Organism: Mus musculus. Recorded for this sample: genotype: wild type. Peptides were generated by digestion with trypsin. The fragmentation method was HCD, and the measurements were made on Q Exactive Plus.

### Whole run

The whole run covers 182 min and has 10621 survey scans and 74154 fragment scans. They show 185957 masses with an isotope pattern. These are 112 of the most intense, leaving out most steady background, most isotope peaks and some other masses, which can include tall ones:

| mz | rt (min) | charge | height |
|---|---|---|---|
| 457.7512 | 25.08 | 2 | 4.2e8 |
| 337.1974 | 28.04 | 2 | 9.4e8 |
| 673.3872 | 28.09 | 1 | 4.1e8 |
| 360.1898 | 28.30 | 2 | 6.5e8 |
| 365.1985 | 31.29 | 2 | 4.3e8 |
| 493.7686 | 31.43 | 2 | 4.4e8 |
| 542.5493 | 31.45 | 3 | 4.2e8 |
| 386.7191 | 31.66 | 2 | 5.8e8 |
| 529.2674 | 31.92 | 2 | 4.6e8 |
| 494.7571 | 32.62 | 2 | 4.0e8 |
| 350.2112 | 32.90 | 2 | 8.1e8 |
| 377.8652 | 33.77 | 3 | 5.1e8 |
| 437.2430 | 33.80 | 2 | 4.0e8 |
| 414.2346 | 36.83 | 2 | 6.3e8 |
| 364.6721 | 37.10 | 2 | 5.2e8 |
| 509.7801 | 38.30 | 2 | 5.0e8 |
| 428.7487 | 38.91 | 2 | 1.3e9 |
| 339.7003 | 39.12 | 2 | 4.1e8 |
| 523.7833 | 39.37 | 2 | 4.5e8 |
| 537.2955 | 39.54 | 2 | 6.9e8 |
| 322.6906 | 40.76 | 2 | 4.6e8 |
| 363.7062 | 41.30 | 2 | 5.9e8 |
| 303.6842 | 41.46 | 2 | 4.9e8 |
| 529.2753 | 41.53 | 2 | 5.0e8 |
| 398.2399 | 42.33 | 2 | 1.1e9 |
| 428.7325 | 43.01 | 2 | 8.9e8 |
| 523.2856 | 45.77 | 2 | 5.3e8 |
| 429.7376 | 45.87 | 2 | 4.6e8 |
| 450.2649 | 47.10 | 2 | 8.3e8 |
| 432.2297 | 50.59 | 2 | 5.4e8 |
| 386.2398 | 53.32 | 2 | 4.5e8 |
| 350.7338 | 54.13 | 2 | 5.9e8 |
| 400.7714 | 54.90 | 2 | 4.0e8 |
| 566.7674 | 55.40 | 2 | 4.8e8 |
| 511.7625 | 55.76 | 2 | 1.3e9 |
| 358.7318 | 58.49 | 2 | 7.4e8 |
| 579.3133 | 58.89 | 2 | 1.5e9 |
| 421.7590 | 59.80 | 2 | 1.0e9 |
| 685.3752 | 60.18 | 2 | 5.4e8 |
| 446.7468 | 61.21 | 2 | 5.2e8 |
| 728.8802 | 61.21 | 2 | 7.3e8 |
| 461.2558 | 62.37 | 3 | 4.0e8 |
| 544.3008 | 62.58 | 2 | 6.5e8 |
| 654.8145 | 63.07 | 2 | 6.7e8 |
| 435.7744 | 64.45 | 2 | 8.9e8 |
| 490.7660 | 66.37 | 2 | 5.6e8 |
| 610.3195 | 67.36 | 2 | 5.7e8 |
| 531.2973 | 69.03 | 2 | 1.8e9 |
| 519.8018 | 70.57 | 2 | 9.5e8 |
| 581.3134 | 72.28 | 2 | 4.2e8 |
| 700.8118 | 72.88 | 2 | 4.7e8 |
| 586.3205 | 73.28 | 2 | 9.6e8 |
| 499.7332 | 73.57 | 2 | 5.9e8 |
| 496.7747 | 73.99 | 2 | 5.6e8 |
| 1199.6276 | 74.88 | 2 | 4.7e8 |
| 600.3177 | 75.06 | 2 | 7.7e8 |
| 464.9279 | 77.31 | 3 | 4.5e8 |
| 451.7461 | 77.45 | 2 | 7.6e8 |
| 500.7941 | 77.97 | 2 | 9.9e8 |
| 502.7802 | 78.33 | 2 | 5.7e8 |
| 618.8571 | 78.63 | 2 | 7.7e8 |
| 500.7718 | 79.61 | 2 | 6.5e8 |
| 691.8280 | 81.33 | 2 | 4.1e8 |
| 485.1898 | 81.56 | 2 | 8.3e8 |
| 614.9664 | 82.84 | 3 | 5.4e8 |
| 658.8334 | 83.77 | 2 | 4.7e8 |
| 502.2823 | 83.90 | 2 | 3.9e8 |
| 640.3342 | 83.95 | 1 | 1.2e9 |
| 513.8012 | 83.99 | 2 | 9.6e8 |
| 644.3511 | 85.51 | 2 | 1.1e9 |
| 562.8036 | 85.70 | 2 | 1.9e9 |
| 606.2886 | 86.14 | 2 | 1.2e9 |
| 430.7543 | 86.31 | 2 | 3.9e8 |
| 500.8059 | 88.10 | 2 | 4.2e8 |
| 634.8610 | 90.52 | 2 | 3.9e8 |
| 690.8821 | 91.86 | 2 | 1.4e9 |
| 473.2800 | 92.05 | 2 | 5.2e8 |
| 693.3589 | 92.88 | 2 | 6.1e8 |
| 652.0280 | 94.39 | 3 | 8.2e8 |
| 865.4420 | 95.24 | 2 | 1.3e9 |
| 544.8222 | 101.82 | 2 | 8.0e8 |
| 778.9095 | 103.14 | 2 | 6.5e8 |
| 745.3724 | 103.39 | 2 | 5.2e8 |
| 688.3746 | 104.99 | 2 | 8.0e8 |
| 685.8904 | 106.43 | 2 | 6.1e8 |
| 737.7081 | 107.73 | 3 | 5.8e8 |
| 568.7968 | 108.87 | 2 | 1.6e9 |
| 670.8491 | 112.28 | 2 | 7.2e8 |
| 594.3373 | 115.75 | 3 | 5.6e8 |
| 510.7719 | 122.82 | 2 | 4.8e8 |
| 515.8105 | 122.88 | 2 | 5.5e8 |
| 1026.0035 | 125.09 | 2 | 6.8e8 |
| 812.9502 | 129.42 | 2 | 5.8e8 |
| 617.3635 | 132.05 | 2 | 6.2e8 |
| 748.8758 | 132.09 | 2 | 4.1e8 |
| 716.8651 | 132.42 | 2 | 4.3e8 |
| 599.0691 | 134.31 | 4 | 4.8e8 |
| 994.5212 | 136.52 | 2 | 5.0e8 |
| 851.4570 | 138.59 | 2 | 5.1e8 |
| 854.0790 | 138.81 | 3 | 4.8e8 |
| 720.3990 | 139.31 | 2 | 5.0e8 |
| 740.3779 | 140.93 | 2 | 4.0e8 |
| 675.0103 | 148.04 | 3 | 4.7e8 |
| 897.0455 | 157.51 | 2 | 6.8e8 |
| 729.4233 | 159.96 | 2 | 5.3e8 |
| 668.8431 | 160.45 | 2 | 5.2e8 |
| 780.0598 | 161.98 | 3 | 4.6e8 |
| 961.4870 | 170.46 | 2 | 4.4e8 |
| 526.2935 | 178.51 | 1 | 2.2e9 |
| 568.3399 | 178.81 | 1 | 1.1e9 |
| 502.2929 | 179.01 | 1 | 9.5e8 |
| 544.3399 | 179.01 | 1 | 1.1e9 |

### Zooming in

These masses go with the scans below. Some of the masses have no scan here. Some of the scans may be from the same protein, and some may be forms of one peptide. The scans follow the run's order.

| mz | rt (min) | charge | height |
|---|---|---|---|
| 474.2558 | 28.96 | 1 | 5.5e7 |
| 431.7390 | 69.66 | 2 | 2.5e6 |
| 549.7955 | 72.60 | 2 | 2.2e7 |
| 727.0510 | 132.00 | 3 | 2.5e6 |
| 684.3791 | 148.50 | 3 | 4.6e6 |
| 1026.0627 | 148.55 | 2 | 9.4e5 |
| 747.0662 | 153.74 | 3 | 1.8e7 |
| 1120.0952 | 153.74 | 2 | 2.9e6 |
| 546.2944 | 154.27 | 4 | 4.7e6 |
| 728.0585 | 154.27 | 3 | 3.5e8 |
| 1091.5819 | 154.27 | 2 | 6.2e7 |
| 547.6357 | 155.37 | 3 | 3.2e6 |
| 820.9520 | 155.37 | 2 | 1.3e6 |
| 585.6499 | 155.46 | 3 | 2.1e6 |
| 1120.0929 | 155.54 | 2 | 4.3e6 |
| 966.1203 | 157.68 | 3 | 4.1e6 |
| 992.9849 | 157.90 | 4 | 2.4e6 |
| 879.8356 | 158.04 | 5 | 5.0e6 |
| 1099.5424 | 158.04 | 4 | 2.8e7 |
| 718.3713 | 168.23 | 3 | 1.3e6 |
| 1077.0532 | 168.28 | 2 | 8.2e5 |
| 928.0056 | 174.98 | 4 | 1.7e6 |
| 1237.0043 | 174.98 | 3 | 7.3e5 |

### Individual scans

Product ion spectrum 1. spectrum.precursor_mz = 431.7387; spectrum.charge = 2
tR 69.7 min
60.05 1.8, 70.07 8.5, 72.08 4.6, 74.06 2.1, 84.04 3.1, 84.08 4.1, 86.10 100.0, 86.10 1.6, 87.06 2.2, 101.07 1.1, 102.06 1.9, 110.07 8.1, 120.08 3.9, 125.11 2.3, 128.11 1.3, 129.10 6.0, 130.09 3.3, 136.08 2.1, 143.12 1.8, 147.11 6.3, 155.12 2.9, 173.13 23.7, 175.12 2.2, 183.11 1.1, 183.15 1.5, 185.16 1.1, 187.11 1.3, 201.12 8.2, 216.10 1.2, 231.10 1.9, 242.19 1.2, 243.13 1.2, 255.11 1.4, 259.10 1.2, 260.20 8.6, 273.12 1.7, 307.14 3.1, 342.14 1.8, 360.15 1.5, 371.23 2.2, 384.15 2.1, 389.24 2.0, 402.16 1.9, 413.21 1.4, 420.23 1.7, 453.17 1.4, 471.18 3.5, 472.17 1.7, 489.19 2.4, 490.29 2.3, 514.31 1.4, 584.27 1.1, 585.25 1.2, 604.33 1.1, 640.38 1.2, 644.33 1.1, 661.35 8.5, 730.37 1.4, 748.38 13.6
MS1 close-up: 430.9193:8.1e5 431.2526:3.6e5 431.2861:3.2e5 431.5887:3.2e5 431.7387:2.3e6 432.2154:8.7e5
Candidate peptides:
1. SIELC[Carbamidomethyl]LK	40%
2. SLEIC[Carbamidomethyl]IK	40%
The I/L forms fit the peaks equally well.
Identified fragments (top candidate): y1+ 147.11, y2+ 260.20, y3+ 420.23, b2+ 201.12, y1-H2O+ 129.10, y1-NH3+ 130.09, y2-H2O+ 242.19, y5-H2O+ 644.33, b2-H2O+ 183.11, a1+ 60.05, a2+ 173.13, int(IE) 243.13, E-H2O immonium 84.04, K-NH3 immonium 84.08, L/I immonium 86.10, E immonium 102.06

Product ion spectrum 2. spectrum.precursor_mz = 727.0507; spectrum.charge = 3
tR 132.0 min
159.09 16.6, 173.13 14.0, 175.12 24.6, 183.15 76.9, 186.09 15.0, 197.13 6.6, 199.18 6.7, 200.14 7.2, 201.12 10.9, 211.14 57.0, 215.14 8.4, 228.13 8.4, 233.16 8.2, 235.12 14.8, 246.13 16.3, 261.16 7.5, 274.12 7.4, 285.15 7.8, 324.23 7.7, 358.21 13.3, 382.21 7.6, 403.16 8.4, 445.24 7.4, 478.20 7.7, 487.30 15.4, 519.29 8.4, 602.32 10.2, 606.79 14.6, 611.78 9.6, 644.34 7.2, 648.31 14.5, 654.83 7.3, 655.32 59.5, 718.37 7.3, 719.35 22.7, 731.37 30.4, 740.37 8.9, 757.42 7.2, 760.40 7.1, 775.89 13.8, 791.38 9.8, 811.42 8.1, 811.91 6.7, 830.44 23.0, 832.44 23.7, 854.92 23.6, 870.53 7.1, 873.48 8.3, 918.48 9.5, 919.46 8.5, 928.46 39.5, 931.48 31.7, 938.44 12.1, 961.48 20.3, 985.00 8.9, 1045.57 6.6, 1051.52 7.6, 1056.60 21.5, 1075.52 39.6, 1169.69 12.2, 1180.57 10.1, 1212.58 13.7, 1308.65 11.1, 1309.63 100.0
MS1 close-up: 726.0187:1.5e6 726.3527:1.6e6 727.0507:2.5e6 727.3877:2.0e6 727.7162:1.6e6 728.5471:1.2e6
Candidate peptides:
1. IPIFSAAGLPHNEIAAQ[Deamidated]IC[Carbamidomethyl]R	95%
Identified fragments: y1+ 175.12, y5+ 648.31, y6+ 719.35, y7+ 832.44, y8+ 961.48, y9+ 1075.52, y10+ 1212.58, y10++ 606.79, y11+ 1309.63, y11++ 655.32, y13++ 740.37, y14++ 775.89, y16++ 854.92, y17++ 928.46, y18++ 985.00, b2+ 211.14, b3+ 324.23, b8+ 757.42, y13-H2O++ 731.37, y17-H2O++ 919.46, a2+ 183.15, int(IF-CO) 233.16, int(PH) 235.12, int(IC[Carbamidomethyl]-CO) 246.13, int(IF) 261.16, int(IC[Carbamidomethyl]) 274.12, int(PIF) 358.21, int(Q[Deamidated]IC[Carbamidomethyl]) 403.16, int(PIFS) 445.24, int(PHNE) 478.20

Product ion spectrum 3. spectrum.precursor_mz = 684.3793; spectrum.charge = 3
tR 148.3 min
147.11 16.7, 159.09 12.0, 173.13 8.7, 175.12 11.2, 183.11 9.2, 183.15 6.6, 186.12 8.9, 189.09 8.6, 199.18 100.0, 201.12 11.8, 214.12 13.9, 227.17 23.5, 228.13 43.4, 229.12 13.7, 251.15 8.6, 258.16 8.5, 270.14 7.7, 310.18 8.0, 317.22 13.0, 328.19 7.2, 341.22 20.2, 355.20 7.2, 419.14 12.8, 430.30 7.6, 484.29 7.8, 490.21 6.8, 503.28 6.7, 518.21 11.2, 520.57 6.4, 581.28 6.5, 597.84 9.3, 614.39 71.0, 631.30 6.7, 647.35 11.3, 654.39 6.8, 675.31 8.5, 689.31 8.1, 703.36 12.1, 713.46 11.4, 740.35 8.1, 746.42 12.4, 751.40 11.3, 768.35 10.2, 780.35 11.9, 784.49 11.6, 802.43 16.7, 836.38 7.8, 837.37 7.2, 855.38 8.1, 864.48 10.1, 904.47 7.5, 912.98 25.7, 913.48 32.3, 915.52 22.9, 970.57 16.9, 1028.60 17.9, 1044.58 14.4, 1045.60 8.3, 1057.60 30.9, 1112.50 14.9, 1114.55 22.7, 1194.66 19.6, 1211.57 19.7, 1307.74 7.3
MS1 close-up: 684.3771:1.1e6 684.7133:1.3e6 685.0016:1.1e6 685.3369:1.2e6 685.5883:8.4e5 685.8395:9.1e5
Candidate peptides:
1. LISSEDVLHSWAVPSLGLK	99%
Identified fragments: y1+ 147.11, y3+ 317.22, y4+ 430.30, y6+ 614.39, y7+ 713.46, y8+ 784.49, y9+ 970.57, y10+ 1057.60, y11+ 1194.66, y11++ 597.84, y12+ 1307.74, y17++ 912.98, b2+ 227.17, y17-NH3++ 904.47, a2+ 199.18, int(IS-CO) 173.13, int(IS-H2O) 183.11, int(IS) 201.12, int(LH) 251.15, int(DVL) 328.19, int(AVPS) 355.20, int(SSED) 419.14, W immonium 159.09, y17++ iso1 913.48

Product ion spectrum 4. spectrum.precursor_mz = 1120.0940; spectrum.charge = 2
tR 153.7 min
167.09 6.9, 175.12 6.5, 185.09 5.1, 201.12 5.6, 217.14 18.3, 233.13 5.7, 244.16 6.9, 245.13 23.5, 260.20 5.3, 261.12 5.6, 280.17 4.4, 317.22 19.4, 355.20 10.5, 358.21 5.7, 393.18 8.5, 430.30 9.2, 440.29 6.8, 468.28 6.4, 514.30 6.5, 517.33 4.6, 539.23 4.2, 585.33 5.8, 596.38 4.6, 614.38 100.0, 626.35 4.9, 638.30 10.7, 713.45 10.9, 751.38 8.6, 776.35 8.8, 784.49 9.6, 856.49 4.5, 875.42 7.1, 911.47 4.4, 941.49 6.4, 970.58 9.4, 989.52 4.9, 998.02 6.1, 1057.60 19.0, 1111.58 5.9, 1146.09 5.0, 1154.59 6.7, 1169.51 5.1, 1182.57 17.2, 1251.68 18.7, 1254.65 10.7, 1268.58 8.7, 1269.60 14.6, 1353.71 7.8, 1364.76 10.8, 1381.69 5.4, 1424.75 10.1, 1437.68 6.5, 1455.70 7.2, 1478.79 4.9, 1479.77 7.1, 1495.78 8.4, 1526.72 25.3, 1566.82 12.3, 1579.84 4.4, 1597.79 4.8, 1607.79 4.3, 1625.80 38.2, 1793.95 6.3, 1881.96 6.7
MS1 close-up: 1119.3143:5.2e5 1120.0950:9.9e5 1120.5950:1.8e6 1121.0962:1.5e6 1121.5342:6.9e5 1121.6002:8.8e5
Relative to scan 3, the neutral mass is about 188.06 Da heavier. Recurring here: scan 3's y3+, y4+, y6+, y7+, y8+, y9+ and y10+.
Candidate peptides:
1. MLISSEDVLH[Carbamidomethyl]SWAVPSLGLK	90%
Identified fragments: y2+ 260.20, y3+ 317.22, y4+ 430.30, y5+ 517.33, y6+ 614.38, y7+ 713.45, y8+ 784.49, y9+ 970.58, y10+ 1057.60, y11+ 1251.68, y11++ 626.35, y12+ 1364.76, y17+ 1881.96, y17++ 941.49, y18++ 998.02, b2+ 245.13, b3+ 358.21, b7+ 776.35, b8+ 875.42, b10+ 1182.57, b11+ 1269.60, b12+ 1455.70, b13+ 1526.72, b14+ 1625.80, y6-H2O+ 596.38, y18-NH3++ 989.52, b12-H2O+ 1437.68, b14-H2O+ 1607.79, a2+ 217.14, prec-NH3++ 1111.58, int(PS) 185.09, int(IS) 201.12, int(AVPS) 355.20, int(PSLGL) 468.28, int(H[Carbamidomethyl]SWA) 539.23

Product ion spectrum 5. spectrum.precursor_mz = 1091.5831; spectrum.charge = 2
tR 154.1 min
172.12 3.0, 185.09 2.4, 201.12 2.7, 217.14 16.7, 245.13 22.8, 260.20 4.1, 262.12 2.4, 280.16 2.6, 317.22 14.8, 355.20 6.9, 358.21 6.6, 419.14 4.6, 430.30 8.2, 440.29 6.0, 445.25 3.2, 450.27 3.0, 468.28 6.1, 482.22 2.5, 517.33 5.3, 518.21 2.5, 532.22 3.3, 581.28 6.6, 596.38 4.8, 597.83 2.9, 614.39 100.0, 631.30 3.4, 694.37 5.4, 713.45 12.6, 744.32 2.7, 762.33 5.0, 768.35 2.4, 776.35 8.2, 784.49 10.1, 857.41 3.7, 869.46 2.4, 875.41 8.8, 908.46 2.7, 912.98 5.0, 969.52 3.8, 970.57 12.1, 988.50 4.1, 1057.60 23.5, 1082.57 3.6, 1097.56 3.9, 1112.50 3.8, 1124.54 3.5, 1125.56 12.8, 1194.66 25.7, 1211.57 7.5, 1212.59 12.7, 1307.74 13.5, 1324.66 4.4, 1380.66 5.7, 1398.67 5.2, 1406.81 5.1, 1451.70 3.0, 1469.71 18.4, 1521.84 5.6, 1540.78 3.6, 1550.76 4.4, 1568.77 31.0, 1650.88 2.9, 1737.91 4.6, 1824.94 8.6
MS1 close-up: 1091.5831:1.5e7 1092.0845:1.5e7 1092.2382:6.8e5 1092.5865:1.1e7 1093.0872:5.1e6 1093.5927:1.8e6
Compared with scan 4, this peptide measures about 57.02 Da lighter. The peaks in common include that scan's y3+, y4+, y5+, y6+, y7+, y8+, y9+ and y10+. Moved by the same mass: scan 4's b10+ to 1125.56, b11+ to 1212.59, b12+ to 1398.67, b13+ to 1469.71, b14+ to 1568.77.
Candidate peptides:
1. MLISSEDVLHSWAVPSLGLK	99%
Identified fragments: y2+ 260.20, y3+ 317.22, y4+ 430.30, y5+ 517.33, y6+ 614.39, y7+ 713.45, y8+ 784.49, y9+ 970.57, y10+ 1057.60, y11+ 1194.66, y11++ 597.83, y12+ 1307.74, y13+ 1406.81, y14+ 1521.84, y15+ 1650.88, y16+ 1737.91, y16++ 869.46, y17+ 1824.94, y17++ 912.98, y18++ 969.52, b2+ 245.13, b3+ 358.21, b4+ 445.25, b7+ 776.35, b8+ 875.41, b9+ 988.50, b10+ 1125.56, b11+ 1212.59, b12+ 1398.67, b13+ 1469.71, b14+ 1568.77, y6-H2O+ 596.38, b8-H2O+ 857.41, b12-H2O+ 1380.66, b13-H2O+ 1451.70, b14-H2O+ 1550.76, a2+ 217.14, a10+ 1097.56, a14+ 1540.78, prec-H2O++ 1082.57, int(PS) 185.09, int(IS) 201.12, int(AVPS) 355.20, int(SSED) 419.14, int(PSLGL) 468.28, int(HSWA) 482.22

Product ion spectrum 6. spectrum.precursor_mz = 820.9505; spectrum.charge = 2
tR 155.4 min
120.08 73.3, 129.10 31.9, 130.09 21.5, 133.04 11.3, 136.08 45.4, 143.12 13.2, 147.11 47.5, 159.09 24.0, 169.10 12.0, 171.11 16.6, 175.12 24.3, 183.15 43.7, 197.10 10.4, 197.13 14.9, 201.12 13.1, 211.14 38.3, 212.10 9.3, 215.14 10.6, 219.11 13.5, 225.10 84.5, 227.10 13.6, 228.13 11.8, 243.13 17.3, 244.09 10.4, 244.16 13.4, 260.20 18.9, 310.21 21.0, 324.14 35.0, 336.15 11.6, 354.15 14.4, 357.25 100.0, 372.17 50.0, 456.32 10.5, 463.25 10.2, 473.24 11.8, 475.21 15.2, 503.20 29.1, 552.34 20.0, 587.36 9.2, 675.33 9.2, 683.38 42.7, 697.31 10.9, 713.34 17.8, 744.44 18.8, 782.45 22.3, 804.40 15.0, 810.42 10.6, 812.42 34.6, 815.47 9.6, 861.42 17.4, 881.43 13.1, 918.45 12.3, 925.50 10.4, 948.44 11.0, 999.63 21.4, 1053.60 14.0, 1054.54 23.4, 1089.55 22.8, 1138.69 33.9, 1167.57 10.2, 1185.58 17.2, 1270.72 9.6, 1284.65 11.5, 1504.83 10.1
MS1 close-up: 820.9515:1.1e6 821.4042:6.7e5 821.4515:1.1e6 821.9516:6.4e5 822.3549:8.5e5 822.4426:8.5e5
Candidate peptides:
1. HSFMPIVLEMVPLK	99%
Identified fragments: y1+ 147.11, y2+ 260.20, y3+ 357.25, y4+ 456.32, y5+ 587.36, y10+ 1138.69, b2+ 225.10, b3+ 372.17, b4+ 503.20, b6+ 713.34, b7+ 812.42, b8+ 925.50, b8++ 463.25, b9+ 1054.54, b10+ 1185.58, b11+ 1284.65, y1-H2O+ 129.10, y1-NH3+ 130.09, b3-H2O+ 354.15, b10-H2O+ 1167.57, a2+ 197.10, a4+ 475.21, int(PI-CO) 183.15, int(VP) 197.13, int(PI) 211.14, int(LE-CO) 215.14, int(LE) 243.13, int(PIV) 310.21, int(VLEM) 473.24, int(PIVLE) 552.34, int(PIVLEM) 683.38, F immonium 120.08

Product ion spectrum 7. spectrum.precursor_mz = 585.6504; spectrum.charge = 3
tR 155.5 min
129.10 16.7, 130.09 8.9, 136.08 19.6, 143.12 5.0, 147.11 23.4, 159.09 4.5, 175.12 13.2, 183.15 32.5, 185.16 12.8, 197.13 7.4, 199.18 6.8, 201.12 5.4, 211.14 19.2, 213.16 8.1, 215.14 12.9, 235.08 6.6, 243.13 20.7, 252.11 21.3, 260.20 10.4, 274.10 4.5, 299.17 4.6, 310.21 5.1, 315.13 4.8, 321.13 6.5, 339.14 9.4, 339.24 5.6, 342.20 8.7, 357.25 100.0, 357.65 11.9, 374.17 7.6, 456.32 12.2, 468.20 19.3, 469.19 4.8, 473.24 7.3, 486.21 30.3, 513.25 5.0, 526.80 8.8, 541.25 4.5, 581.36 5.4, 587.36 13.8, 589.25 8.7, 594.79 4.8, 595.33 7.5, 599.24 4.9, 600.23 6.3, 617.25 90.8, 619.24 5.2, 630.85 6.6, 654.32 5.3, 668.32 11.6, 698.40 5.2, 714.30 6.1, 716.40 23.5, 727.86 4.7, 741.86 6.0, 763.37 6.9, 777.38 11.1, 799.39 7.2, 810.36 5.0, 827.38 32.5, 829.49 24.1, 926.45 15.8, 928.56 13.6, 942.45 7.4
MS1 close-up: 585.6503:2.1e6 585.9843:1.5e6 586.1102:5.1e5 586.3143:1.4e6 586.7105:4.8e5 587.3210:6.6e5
Compared with scan 6, this peptide measures about 114.04 Da heavier. Shared peaks include scan 6's y1+, y2+, y3+, y4+ and y5+. Moved by the same mass: scan 6's b2+ to 339.14 (b3+ here), b3+ to 486.21 (b4+ here), b4+ to 617.25 (b5+ here), b6+ to 827.38 (b7+ here), b7+ to 926.45 (b8+ here).
Candidate peptides:
1. NHSFMPIVLEMVPLK	99%
Identified fragments: y1+ 147.11, y2+ 260.20, y3+ 357.25, y4+ 456.32, y5+ 587.36, y6+ 716.40, b2+ 252.11, b3+ 339.14, b4+ 486.21, b5+ 617.25, b6+ 714.30, b6++ 357.65, b7+ 827.38, b8+ 926.45, y1-H2O+ 129.10, y1-NH3+ 130.09, y3-H2O+ 339.24, b2-NH3+ 235.08, b3-H2O+ 321.13, b4-H2O+ 468.20, b4-NH3+ 469.19, b5-H2O+ 599.24, b7-NH3+ 810.36, a7+ 799.39, int(PI-CO) 183.15, int(IV-CO) 185.16, int(VP) 197.13, int(PI) 211.14, int(IV) 213.16, int(LE-CO) 215.14, int(LE) 243.13, int(PIV) 310.21, int(VLE) 342.20, int(LEM) 374.17, int(VLEM) 473.24

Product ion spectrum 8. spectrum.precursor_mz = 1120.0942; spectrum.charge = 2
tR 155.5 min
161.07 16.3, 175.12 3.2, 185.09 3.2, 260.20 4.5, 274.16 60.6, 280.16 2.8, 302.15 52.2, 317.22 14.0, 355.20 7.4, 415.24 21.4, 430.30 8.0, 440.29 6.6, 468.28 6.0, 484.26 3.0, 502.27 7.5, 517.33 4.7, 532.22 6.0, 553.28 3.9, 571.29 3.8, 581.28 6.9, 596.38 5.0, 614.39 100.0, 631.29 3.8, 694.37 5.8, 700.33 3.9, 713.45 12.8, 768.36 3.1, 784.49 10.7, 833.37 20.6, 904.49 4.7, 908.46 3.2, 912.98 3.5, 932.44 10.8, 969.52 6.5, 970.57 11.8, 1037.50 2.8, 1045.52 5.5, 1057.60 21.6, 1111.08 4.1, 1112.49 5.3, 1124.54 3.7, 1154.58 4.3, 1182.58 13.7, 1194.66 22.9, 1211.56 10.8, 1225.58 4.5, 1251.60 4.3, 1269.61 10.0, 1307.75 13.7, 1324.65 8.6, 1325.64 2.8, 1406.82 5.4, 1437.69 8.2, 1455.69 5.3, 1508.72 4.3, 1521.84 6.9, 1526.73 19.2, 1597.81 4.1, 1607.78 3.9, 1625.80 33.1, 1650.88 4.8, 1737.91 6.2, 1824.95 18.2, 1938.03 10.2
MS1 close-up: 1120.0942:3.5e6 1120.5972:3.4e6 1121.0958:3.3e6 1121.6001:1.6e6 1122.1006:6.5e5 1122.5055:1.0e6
The same precursor as scan 4, but 2 min later. A modification may sit on another residue here, which would move the fragments between the two sites. Recurring here: that scan's y3+, y4+, y5+, y6+, y7+, y8+, y9+ and y10+.
Candidate peptides:
1. [Carbamidomethyl]-MLISSEDVLHSWAVPSLGLK	60%
Identified fragments: y2+ 260.20, y3+ 317.22, y4+ 430.30, y5+ 517.33, y6+ 614.39, y7+ 713.45, y8+ 784.49, y9+ 970.57, y10+ 1057.60, y11+ 1194.66, y12+ 1307.75, y13+ 1406.82, y14+ 1521.84, y15+ 1650.88, y16+ 1737.91, y17+ 1824.95, y17++ 912.98, y18+ 1938.03, y18++ 969.52, b2+ 302.15, b3+ 415.24, b4+ 502.27, b7+ 833.37, b8+ 932.44, b9+ 1045.52, b10+ 1182.58, b11+ 1269.61, b12+ 1455.69, b13+ 1526.73, b14+ 1625.80, y6-H2O+ 596.38, b4-H2O+ 484.26, b5-H2O+ 571.29, b6-H2O+ 700.33, b11-H2O+ 1251.60, b12-H2O+ 1437.69, b13-H2O+ 1508.72, b14-H2O+ 1607.78, a1+ 161.07, a2+ 274.16, a10+ 1154.58, a14+ 1597.81, prec-H2O++ 1111.08, int(PS) 185.09, int(AVPS) 355.20, int(PSLGL) 468.28

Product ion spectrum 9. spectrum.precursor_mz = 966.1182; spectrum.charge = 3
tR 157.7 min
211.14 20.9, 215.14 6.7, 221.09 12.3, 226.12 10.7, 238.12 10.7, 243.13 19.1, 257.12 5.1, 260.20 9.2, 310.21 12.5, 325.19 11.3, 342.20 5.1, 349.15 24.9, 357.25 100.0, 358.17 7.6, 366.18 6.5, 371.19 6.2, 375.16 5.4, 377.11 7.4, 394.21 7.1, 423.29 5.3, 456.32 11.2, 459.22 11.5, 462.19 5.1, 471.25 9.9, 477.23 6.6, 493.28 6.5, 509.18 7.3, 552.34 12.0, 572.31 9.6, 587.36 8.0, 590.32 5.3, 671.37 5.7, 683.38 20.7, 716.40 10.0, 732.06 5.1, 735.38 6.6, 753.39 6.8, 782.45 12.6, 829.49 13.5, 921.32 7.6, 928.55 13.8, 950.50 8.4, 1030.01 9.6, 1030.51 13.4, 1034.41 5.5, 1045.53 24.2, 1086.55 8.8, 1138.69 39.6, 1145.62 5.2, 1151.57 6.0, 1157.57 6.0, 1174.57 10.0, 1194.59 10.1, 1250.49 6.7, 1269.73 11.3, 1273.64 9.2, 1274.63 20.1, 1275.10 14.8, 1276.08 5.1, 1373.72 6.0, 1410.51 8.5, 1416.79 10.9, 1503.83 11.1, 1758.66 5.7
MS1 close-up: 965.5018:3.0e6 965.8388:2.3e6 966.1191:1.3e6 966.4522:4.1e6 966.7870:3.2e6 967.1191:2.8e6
Compared with scan 7, this peptide measures about 1141.40 Da heavier. Recurring here: that scan's y2+, y3+, y4+, y5+ and y6+. Shifted by that mass: that scan's b5+ to 1758.66 (b15+ here).
Candidate peptides:
1. YGQC[Carbamidomethyl]SEIC[Carbamidomethyl]GSNHSFMPIVLEMVPLK	99%
Identified fragments: y2+ 260.20, y3+ 357.25, y4+ 456.32, y5+ 587.36, y6+ 716.40, y7+ 829.49, y8+ 928.55, y10+ 1138.69, y11+ 1269.73, y12+ 1416.79, y13+ 1503.83, y18++ 1030.01, y19++ 1086.55, y21++ 1194.59, b2+ 221.09, b3+ 349.15, b4+ 509.18, b15+ 1758.66, int(PI) 211.14, int(EI-CO) 215.14, int(EI) 243.13, int(PIV) 310.21, int(VLE) 342.20, int(C[Carbamidomethyl]SE) 377.11, int(PIVL) 423.29, int(PIVLE) 552.34, int(PIVLEM) 683.38, y18++ iso1 1030.51

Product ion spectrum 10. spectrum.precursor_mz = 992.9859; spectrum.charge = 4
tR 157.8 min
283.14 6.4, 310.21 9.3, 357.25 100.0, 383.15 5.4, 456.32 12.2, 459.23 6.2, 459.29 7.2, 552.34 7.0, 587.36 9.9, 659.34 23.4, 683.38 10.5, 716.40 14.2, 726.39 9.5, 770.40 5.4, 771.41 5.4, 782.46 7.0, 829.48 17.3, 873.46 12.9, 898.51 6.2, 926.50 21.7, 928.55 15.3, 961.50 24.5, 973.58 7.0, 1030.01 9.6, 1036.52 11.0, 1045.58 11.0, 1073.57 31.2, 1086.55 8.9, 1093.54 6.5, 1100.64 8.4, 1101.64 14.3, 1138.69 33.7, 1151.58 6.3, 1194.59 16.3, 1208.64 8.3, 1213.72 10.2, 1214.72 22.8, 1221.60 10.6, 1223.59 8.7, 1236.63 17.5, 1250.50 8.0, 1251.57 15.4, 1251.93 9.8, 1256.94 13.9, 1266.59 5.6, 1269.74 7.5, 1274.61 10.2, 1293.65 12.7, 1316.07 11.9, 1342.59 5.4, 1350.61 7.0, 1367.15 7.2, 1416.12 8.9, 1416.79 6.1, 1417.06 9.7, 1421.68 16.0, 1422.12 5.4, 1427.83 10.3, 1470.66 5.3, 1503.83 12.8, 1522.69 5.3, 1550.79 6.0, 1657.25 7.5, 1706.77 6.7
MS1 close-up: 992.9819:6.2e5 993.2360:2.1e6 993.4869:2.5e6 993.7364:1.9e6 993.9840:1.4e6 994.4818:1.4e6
Relative to scan 9, this peptide measures about 1072.58 Da heavier. Recurring here: scan 9's y8+, y10+, y11+, y12+, y13+, y18++, y19++ and y21++. Moved by the same mass: scan 9's b2+ to 1293.65 (b12+ here).
Candidate peptides:
1. TVTSNRPGLFYGQC[Carbamidomethyl]SEIC[Carbamidomethyl]GSNHSFMPIVLEMVPLK	99%
Identified fragments: y3+ 357.25, y4+ 456.32, y5+ 587.36, y6+ 716.40, y7+ 829.48, y8+ 928.55, y10+ 1138.69, y11+ 1269.74, y12+ 1416.79, y13+ 1503.83, y18++ 1030.01, y19++ 1086.55, y21++ 1194.59, y22++ 1274.61, y24++ 1367.15, y33+++ 1256.94, b6+ 659.34, b9+ 926.50, b10+ 1073.57, b11+ 1236.63, b12+ 1293.65, b24++ 1350.61, b25++ 1416.12, a9+ 898.51, a10+ 1045.58, a11+ 1208.64, int(PIV) 310.21, int(TSNR) 459.23, int(PIVLE) 552.34, int(PIVLEM) 683.38

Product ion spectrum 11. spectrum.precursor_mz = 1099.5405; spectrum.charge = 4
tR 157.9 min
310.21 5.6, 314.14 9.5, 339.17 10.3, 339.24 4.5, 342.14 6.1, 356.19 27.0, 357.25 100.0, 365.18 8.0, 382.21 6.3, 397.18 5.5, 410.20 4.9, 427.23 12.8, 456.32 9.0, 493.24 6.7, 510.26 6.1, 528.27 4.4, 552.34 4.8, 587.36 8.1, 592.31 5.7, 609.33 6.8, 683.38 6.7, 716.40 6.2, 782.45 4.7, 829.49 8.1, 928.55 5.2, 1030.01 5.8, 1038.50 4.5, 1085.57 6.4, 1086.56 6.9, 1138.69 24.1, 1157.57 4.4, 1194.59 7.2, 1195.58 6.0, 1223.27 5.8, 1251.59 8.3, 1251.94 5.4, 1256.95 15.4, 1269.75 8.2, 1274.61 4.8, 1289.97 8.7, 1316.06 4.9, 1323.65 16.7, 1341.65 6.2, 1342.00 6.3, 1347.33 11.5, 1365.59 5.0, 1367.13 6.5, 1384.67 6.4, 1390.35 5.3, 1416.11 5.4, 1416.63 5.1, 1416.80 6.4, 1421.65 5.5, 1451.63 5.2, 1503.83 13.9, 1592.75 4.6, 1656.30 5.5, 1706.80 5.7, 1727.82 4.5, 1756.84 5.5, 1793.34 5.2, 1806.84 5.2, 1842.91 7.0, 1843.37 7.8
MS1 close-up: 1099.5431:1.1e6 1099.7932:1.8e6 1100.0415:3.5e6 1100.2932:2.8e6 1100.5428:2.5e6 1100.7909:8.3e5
Compared with scan 10, the neutral mass is about 426.22 Da heavier. Shared peaks include that scan's y12+, y13+, y18++, y19++, y21++, y22++, y24++ and y33+++. Moved by the same mass: that scan's b6+ to 1085.57 (b10+ here).
Candidate peptides:
1. LNQATVTSNRPGLFYGQC[Carbamidomethyl]SEIC[Carbamidomethyl]GSNHSFMPIVLEMVPLK	99%
Identified fragments: y3+ 357.25, y4+ 456.32, y5+ 587.36, y6+ 716.40, y7+ 829.49, y8+ 928.55, y10+ 1138.69, y11+ 1269.75, y12+ 1416.80, y13+ 1503.83, y18++ 1030.01, y19++ 1086.56, y21++ 1194.59, y22++ 1274.61, y24++ 1367.13, y32+++ 1223.27, y33+++ 1256.95, y34+++ 1289.97, y35+++ 1323.65, y36+++ 1347.33, b3+ 356.19, b4+ 427.23, b5+ 528.27, b10+ 1085.57, b3-NH3+ 339.17, b4-NH3+ 410.20, b5-H2O+ 510.26, b6-H2O+ 609.33, int(PIV) 310.21, int(NQA) 314.14, int(PIVLE) 552.34, int(PIVLEM) 683.38

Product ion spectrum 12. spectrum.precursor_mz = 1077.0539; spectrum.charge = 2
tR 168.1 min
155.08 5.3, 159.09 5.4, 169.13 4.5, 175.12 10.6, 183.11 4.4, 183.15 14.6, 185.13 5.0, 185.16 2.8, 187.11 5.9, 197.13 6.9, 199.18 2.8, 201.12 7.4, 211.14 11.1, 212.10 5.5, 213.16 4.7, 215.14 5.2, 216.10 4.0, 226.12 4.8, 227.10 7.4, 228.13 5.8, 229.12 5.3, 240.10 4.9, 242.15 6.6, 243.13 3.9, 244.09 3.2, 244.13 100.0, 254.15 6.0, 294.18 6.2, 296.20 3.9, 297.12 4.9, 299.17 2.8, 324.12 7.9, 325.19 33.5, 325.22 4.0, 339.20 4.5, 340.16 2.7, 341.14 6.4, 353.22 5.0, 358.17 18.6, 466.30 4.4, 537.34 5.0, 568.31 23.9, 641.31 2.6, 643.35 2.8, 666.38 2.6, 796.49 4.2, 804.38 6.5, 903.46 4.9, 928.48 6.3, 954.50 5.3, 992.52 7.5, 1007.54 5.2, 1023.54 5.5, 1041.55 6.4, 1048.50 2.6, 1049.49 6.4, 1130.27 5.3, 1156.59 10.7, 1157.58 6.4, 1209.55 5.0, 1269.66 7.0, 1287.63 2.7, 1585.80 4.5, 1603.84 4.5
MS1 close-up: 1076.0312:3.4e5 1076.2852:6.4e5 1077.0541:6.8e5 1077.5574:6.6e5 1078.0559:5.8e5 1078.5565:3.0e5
Candidate peptides:
1. GPVVLAEDFLDIMGQPINPQ	99%
Identified fragments: y2+ 244.13, y3+ 358.17, y5+ 568.31, b2+ 155.08, b3+ 254.15, b4+ 353.22, b5+ 466.30, b6+ 537.34, b7+ 666.38, b9+ 928.48, b10+ 1041.55, b11+ 1156.59, b12+ 1269.66, b15+ 1585.80, y2-H2O+ 226.12, y2-NH3+ 227.10, y3-H2O+ 340.16, y3-NH3+ 341.14, b10-H2O+ 1023.54, a4+ 325.22, int(PV-CO) 169.13, int(PI-CO) 183.15, int(LA) 185.13, int(VL-CO) 185.16, int(PV) 197.13, int(LD-CO) 201.12, int(PI) 211.14, int(NP) 212.10, int(VL) 213.16, int(IN) 228.13, int(LD) 229.12, int(PVV) 296.20, int(PIN) 325.19, int(QPI) 339.20

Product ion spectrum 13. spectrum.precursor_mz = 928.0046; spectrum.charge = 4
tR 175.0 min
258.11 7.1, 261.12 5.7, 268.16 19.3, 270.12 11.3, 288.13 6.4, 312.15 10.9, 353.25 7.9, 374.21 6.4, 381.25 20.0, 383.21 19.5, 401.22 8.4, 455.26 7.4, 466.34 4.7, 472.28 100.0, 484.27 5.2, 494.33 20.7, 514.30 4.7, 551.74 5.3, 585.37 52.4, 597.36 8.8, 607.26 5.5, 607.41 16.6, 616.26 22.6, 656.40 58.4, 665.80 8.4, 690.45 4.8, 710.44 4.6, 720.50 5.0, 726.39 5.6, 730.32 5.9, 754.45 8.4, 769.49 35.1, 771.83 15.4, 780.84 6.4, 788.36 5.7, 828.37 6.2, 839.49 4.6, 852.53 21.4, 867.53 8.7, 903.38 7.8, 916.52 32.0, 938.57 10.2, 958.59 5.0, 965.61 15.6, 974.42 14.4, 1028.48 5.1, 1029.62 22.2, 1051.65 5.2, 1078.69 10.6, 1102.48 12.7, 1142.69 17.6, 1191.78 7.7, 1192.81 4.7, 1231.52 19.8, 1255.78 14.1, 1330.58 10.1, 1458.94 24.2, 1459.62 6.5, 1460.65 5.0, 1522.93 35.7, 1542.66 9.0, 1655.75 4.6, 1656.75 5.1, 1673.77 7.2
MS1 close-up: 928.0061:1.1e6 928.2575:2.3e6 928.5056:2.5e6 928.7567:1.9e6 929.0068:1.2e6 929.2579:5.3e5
Candidate peptides:
1. LTHTSTM[Oxidation]DAQEVETIWTILPAVILIM[Oxidation]IALPSLR	98%
Identified fragments: y4+ 472.28, y5+ 585.37, y6+ 656.40, y7+ 769.49, y8+ 916.52, y10+ 1142.69, y11+ 1255.78, y14+ 1522.93, b7+ 788.36, b8+ 903.38, b9+ 974.42, b10+ 1102.48, b10++ 551.74, b11+ 1231.52, b11++ 616.26, b12+ 1330.58, b12++ 665.80, b13+ 1459.62, b13++ 730.32, b14++ 780.84, b15+ 1673.77, y4-NH3+ 455.26, y8-CH4SO+ 852.53, y9-CH4SO+ 965.61, y10-CH4SO+ 1078.69, y11-CH4SO+ 1191.78, y14-CH4SO+ 1458.94, b11-H2O++ 607.26, b14-H2O+ 1542.66, b14-H2O++ 771.83, b15-H2O+ 1655.75, b15-H2O++ 828.37, b18-H2O++ 1028.48, int(QE) 258.11, int(IM[Oxidation]) 261.12, int(PAV) 268.16, int(WT-H2O) 270.12, int(WT) 288.13, int(LIM[Oxidation]) 374.21, int(LPAV) 381.25, int(TIW-H2O) 383.21, int(TIW) 401.22, int(PAVIL) 494.33, int(IWTI) 514.30, int(PAVILI) 607.41, b15-H2O+ iso1 1656.75

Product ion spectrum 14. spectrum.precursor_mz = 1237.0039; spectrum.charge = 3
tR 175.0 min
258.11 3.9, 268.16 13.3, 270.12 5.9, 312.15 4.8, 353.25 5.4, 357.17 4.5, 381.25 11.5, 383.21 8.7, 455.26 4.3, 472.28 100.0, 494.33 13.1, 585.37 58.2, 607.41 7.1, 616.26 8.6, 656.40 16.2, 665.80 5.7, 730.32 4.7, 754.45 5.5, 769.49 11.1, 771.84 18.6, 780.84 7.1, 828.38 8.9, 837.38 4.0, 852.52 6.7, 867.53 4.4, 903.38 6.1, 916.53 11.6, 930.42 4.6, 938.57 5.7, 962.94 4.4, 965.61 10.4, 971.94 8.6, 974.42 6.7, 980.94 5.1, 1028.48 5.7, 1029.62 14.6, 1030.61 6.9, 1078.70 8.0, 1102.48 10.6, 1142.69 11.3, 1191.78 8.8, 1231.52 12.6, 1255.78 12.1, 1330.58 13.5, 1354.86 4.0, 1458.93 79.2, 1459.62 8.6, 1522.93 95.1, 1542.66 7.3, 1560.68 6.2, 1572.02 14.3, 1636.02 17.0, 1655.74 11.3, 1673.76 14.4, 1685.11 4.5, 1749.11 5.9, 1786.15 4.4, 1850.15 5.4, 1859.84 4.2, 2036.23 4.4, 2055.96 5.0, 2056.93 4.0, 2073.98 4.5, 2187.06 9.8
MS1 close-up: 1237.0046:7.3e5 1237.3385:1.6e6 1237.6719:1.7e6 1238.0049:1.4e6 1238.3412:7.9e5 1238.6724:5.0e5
The same neutral mass as scan 13, at another charge and at about the same time. Shared peaks include scan 13's y4+, y5+, y6+, y7+, y8+, y10+, y11+ and y14+.
Candidate peptides:
1. LTHTSTM[Oxidation]DAQEVETIWTILPAVILIM[Oxidation]IALPSLR	99%
Identified fragments: y4+ 472.28, y5+ 585.37, y6+ 656.40, y7+ 769.49, y8+ 916.53, y10+ 1142.69, y11+ 1255.78, y14+ 1522.93, y15+ 1636.02, y16+ 1749.11, y17+ 1850.15, y18+ 2036.23, b8+ 903.38, b9+ 974.42, b10+ 1102.48, b11+ 1231.52, b11++ 616.26, b12+ 1330.58, b12++ 665.80, b13+ 1459.62, b13++ 730.32, b14+ 1560.68, b14++ 780.84, b15+ 1673.76, b15++ 837.38, b16+ 1859.84, b16++ 930.42, b17++ 980.94, b18+ 2073.98, b19+ 2187.06, y4-NH3+ 455.26, y8-CH4SO+ 852.52, y9-CH4SO+ 965.61, y10-CH4SO+ 1078.70, y11-CH4SO+ 1191.78, y14-CH4SO+ 1458.93, y15-CH4SO+ 1572.02, y16-CH4SO+ 1685.11, y17-CH4SO+ 1786.15, b14-H2O+ 1542.66, b14-H2O++ 771.84, b15-H2O+ 1655.74, b15-H2O++ 828.38, b17-H2O++ 971.94, b18-H2O+ 2055.96, b18-NH3+ 2056.93, b18-H2O++ 1028.48, int(QE) 258.11, int(PAV) 268.16, int(QEV) 357.17, int(LPAV) 381.25, int(PAVIL) 494.33, int(PAVILI) 607.41

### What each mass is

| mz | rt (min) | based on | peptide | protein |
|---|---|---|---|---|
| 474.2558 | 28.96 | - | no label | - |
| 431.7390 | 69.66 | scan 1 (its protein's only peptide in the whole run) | SIELC[Carbamidomethyl]LK (I or L uncertain) | Sytl3 (rests on one peptide) |
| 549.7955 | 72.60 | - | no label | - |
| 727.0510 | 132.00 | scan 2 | IPIFSAAGLPHNEIAAQ[Deamidated]IC[Carbamidomethyl]R | Atp6v1b2 (or a close relative) |
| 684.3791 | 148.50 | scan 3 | LISSEDVLHSWAVPSLGLK | Mtco2 |
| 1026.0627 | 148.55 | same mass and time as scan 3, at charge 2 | LISSEDVLHSWAVPSLGLK | Mtco2 |
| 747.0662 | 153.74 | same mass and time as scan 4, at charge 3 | MLISSEDVLH[Carbamidomethyl]SWAVPSLGLK | Mtco2 |
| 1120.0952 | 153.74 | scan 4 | MLISSEDVLH[Carbamidomethyl]SWAVPSLGLK | Mtco2 |
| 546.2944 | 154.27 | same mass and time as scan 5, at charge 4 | MLISSEDVLHSWAVPSLGLK | Mtco2 |
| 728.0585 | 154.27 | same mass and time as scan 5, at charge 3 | MLISSEDVLHSWAVPSLGLK | Mtco2 |
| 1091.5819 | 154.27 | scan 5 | MLISSEDVLHSWAVPSLGLK | Mtco2 |
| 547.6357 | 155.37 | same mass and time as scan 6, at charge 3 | HSFMPIVLEMVPLK | Mtco2 |
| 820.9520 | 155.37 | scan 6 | HSFMPIVLEMVPLK | Mtco2 |
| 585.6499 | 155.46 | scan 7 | NHSFMPIVLEMVPLK | Mtco2 |
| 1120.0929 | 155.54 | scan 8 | [Carbamidomethyl]-MLISSEDVLHSWAVPSLGLK (uncertain) | Mtco2, if the peptide is right |
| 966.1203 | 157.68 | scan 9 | YGQC[Carbamidomethyl]SEIC[Carbamidomethyl]GSNHSFMPIVLEMVPLK | Mtco2 |
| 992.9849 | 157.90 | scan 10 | TVTSNRPGLFYGQC[Carbamidomethyl]SEIC[Carbamidomethyl]GSNHSFMPIVLEMVPLK | Mtco2 |
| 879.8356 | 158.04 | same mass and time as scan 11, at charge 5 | LNQATVTSNRPGLFYGQC[Carbamidomethyl]SEIC[Carbamidomethyl]GSNHSFMPIVLEMVPLK | Mtco2 |
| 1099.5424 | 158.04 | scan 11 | LNQATVTSNRPGLFYGQC[Carbamidomethyl]SEIC[Carbamidomethyl]GSNHSFMPIVLEMVPLK | Mtco2 |
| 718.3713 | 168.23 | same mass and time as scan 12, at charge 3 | GPVVLAEDFLDIMGQPINPQ | Atp6v1b2 |
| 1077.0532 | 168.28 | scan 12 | GPVVLAEDFLDIMGQPINPQ | Atp6v1b2 |
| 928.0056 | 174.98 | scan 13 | LTHTSTM[Oxidation]DAQEVETIWTILPAVILIM[Oxidation]IALPSLR | Mtco2 |
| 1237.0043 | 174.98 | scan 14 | LTHTSTM[Oxidation]DAQEVETIWTILPAVILIM[Oxidation]IALPSLR | Mtco2 |

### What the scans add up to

- Scans 2 and 12: 2 peptides of V-type proton ATPase subunit B, brain isoform (Atp6v1b2, P62814). These scans cover residues 142-161 and 189-208 of its 511 residues. 1 of the peptides could also come from a close relative.
- Scans 3, 4, 5, 6, 7, 9, 10, 11, 13 and 14: 8 peptides of Cytochrome c oxidase subunit 2 (Mtco2, P00405). These scans cover residues 50-82, 152-171 and 179-217 of its 227 residues. Scan 8 may belong here too.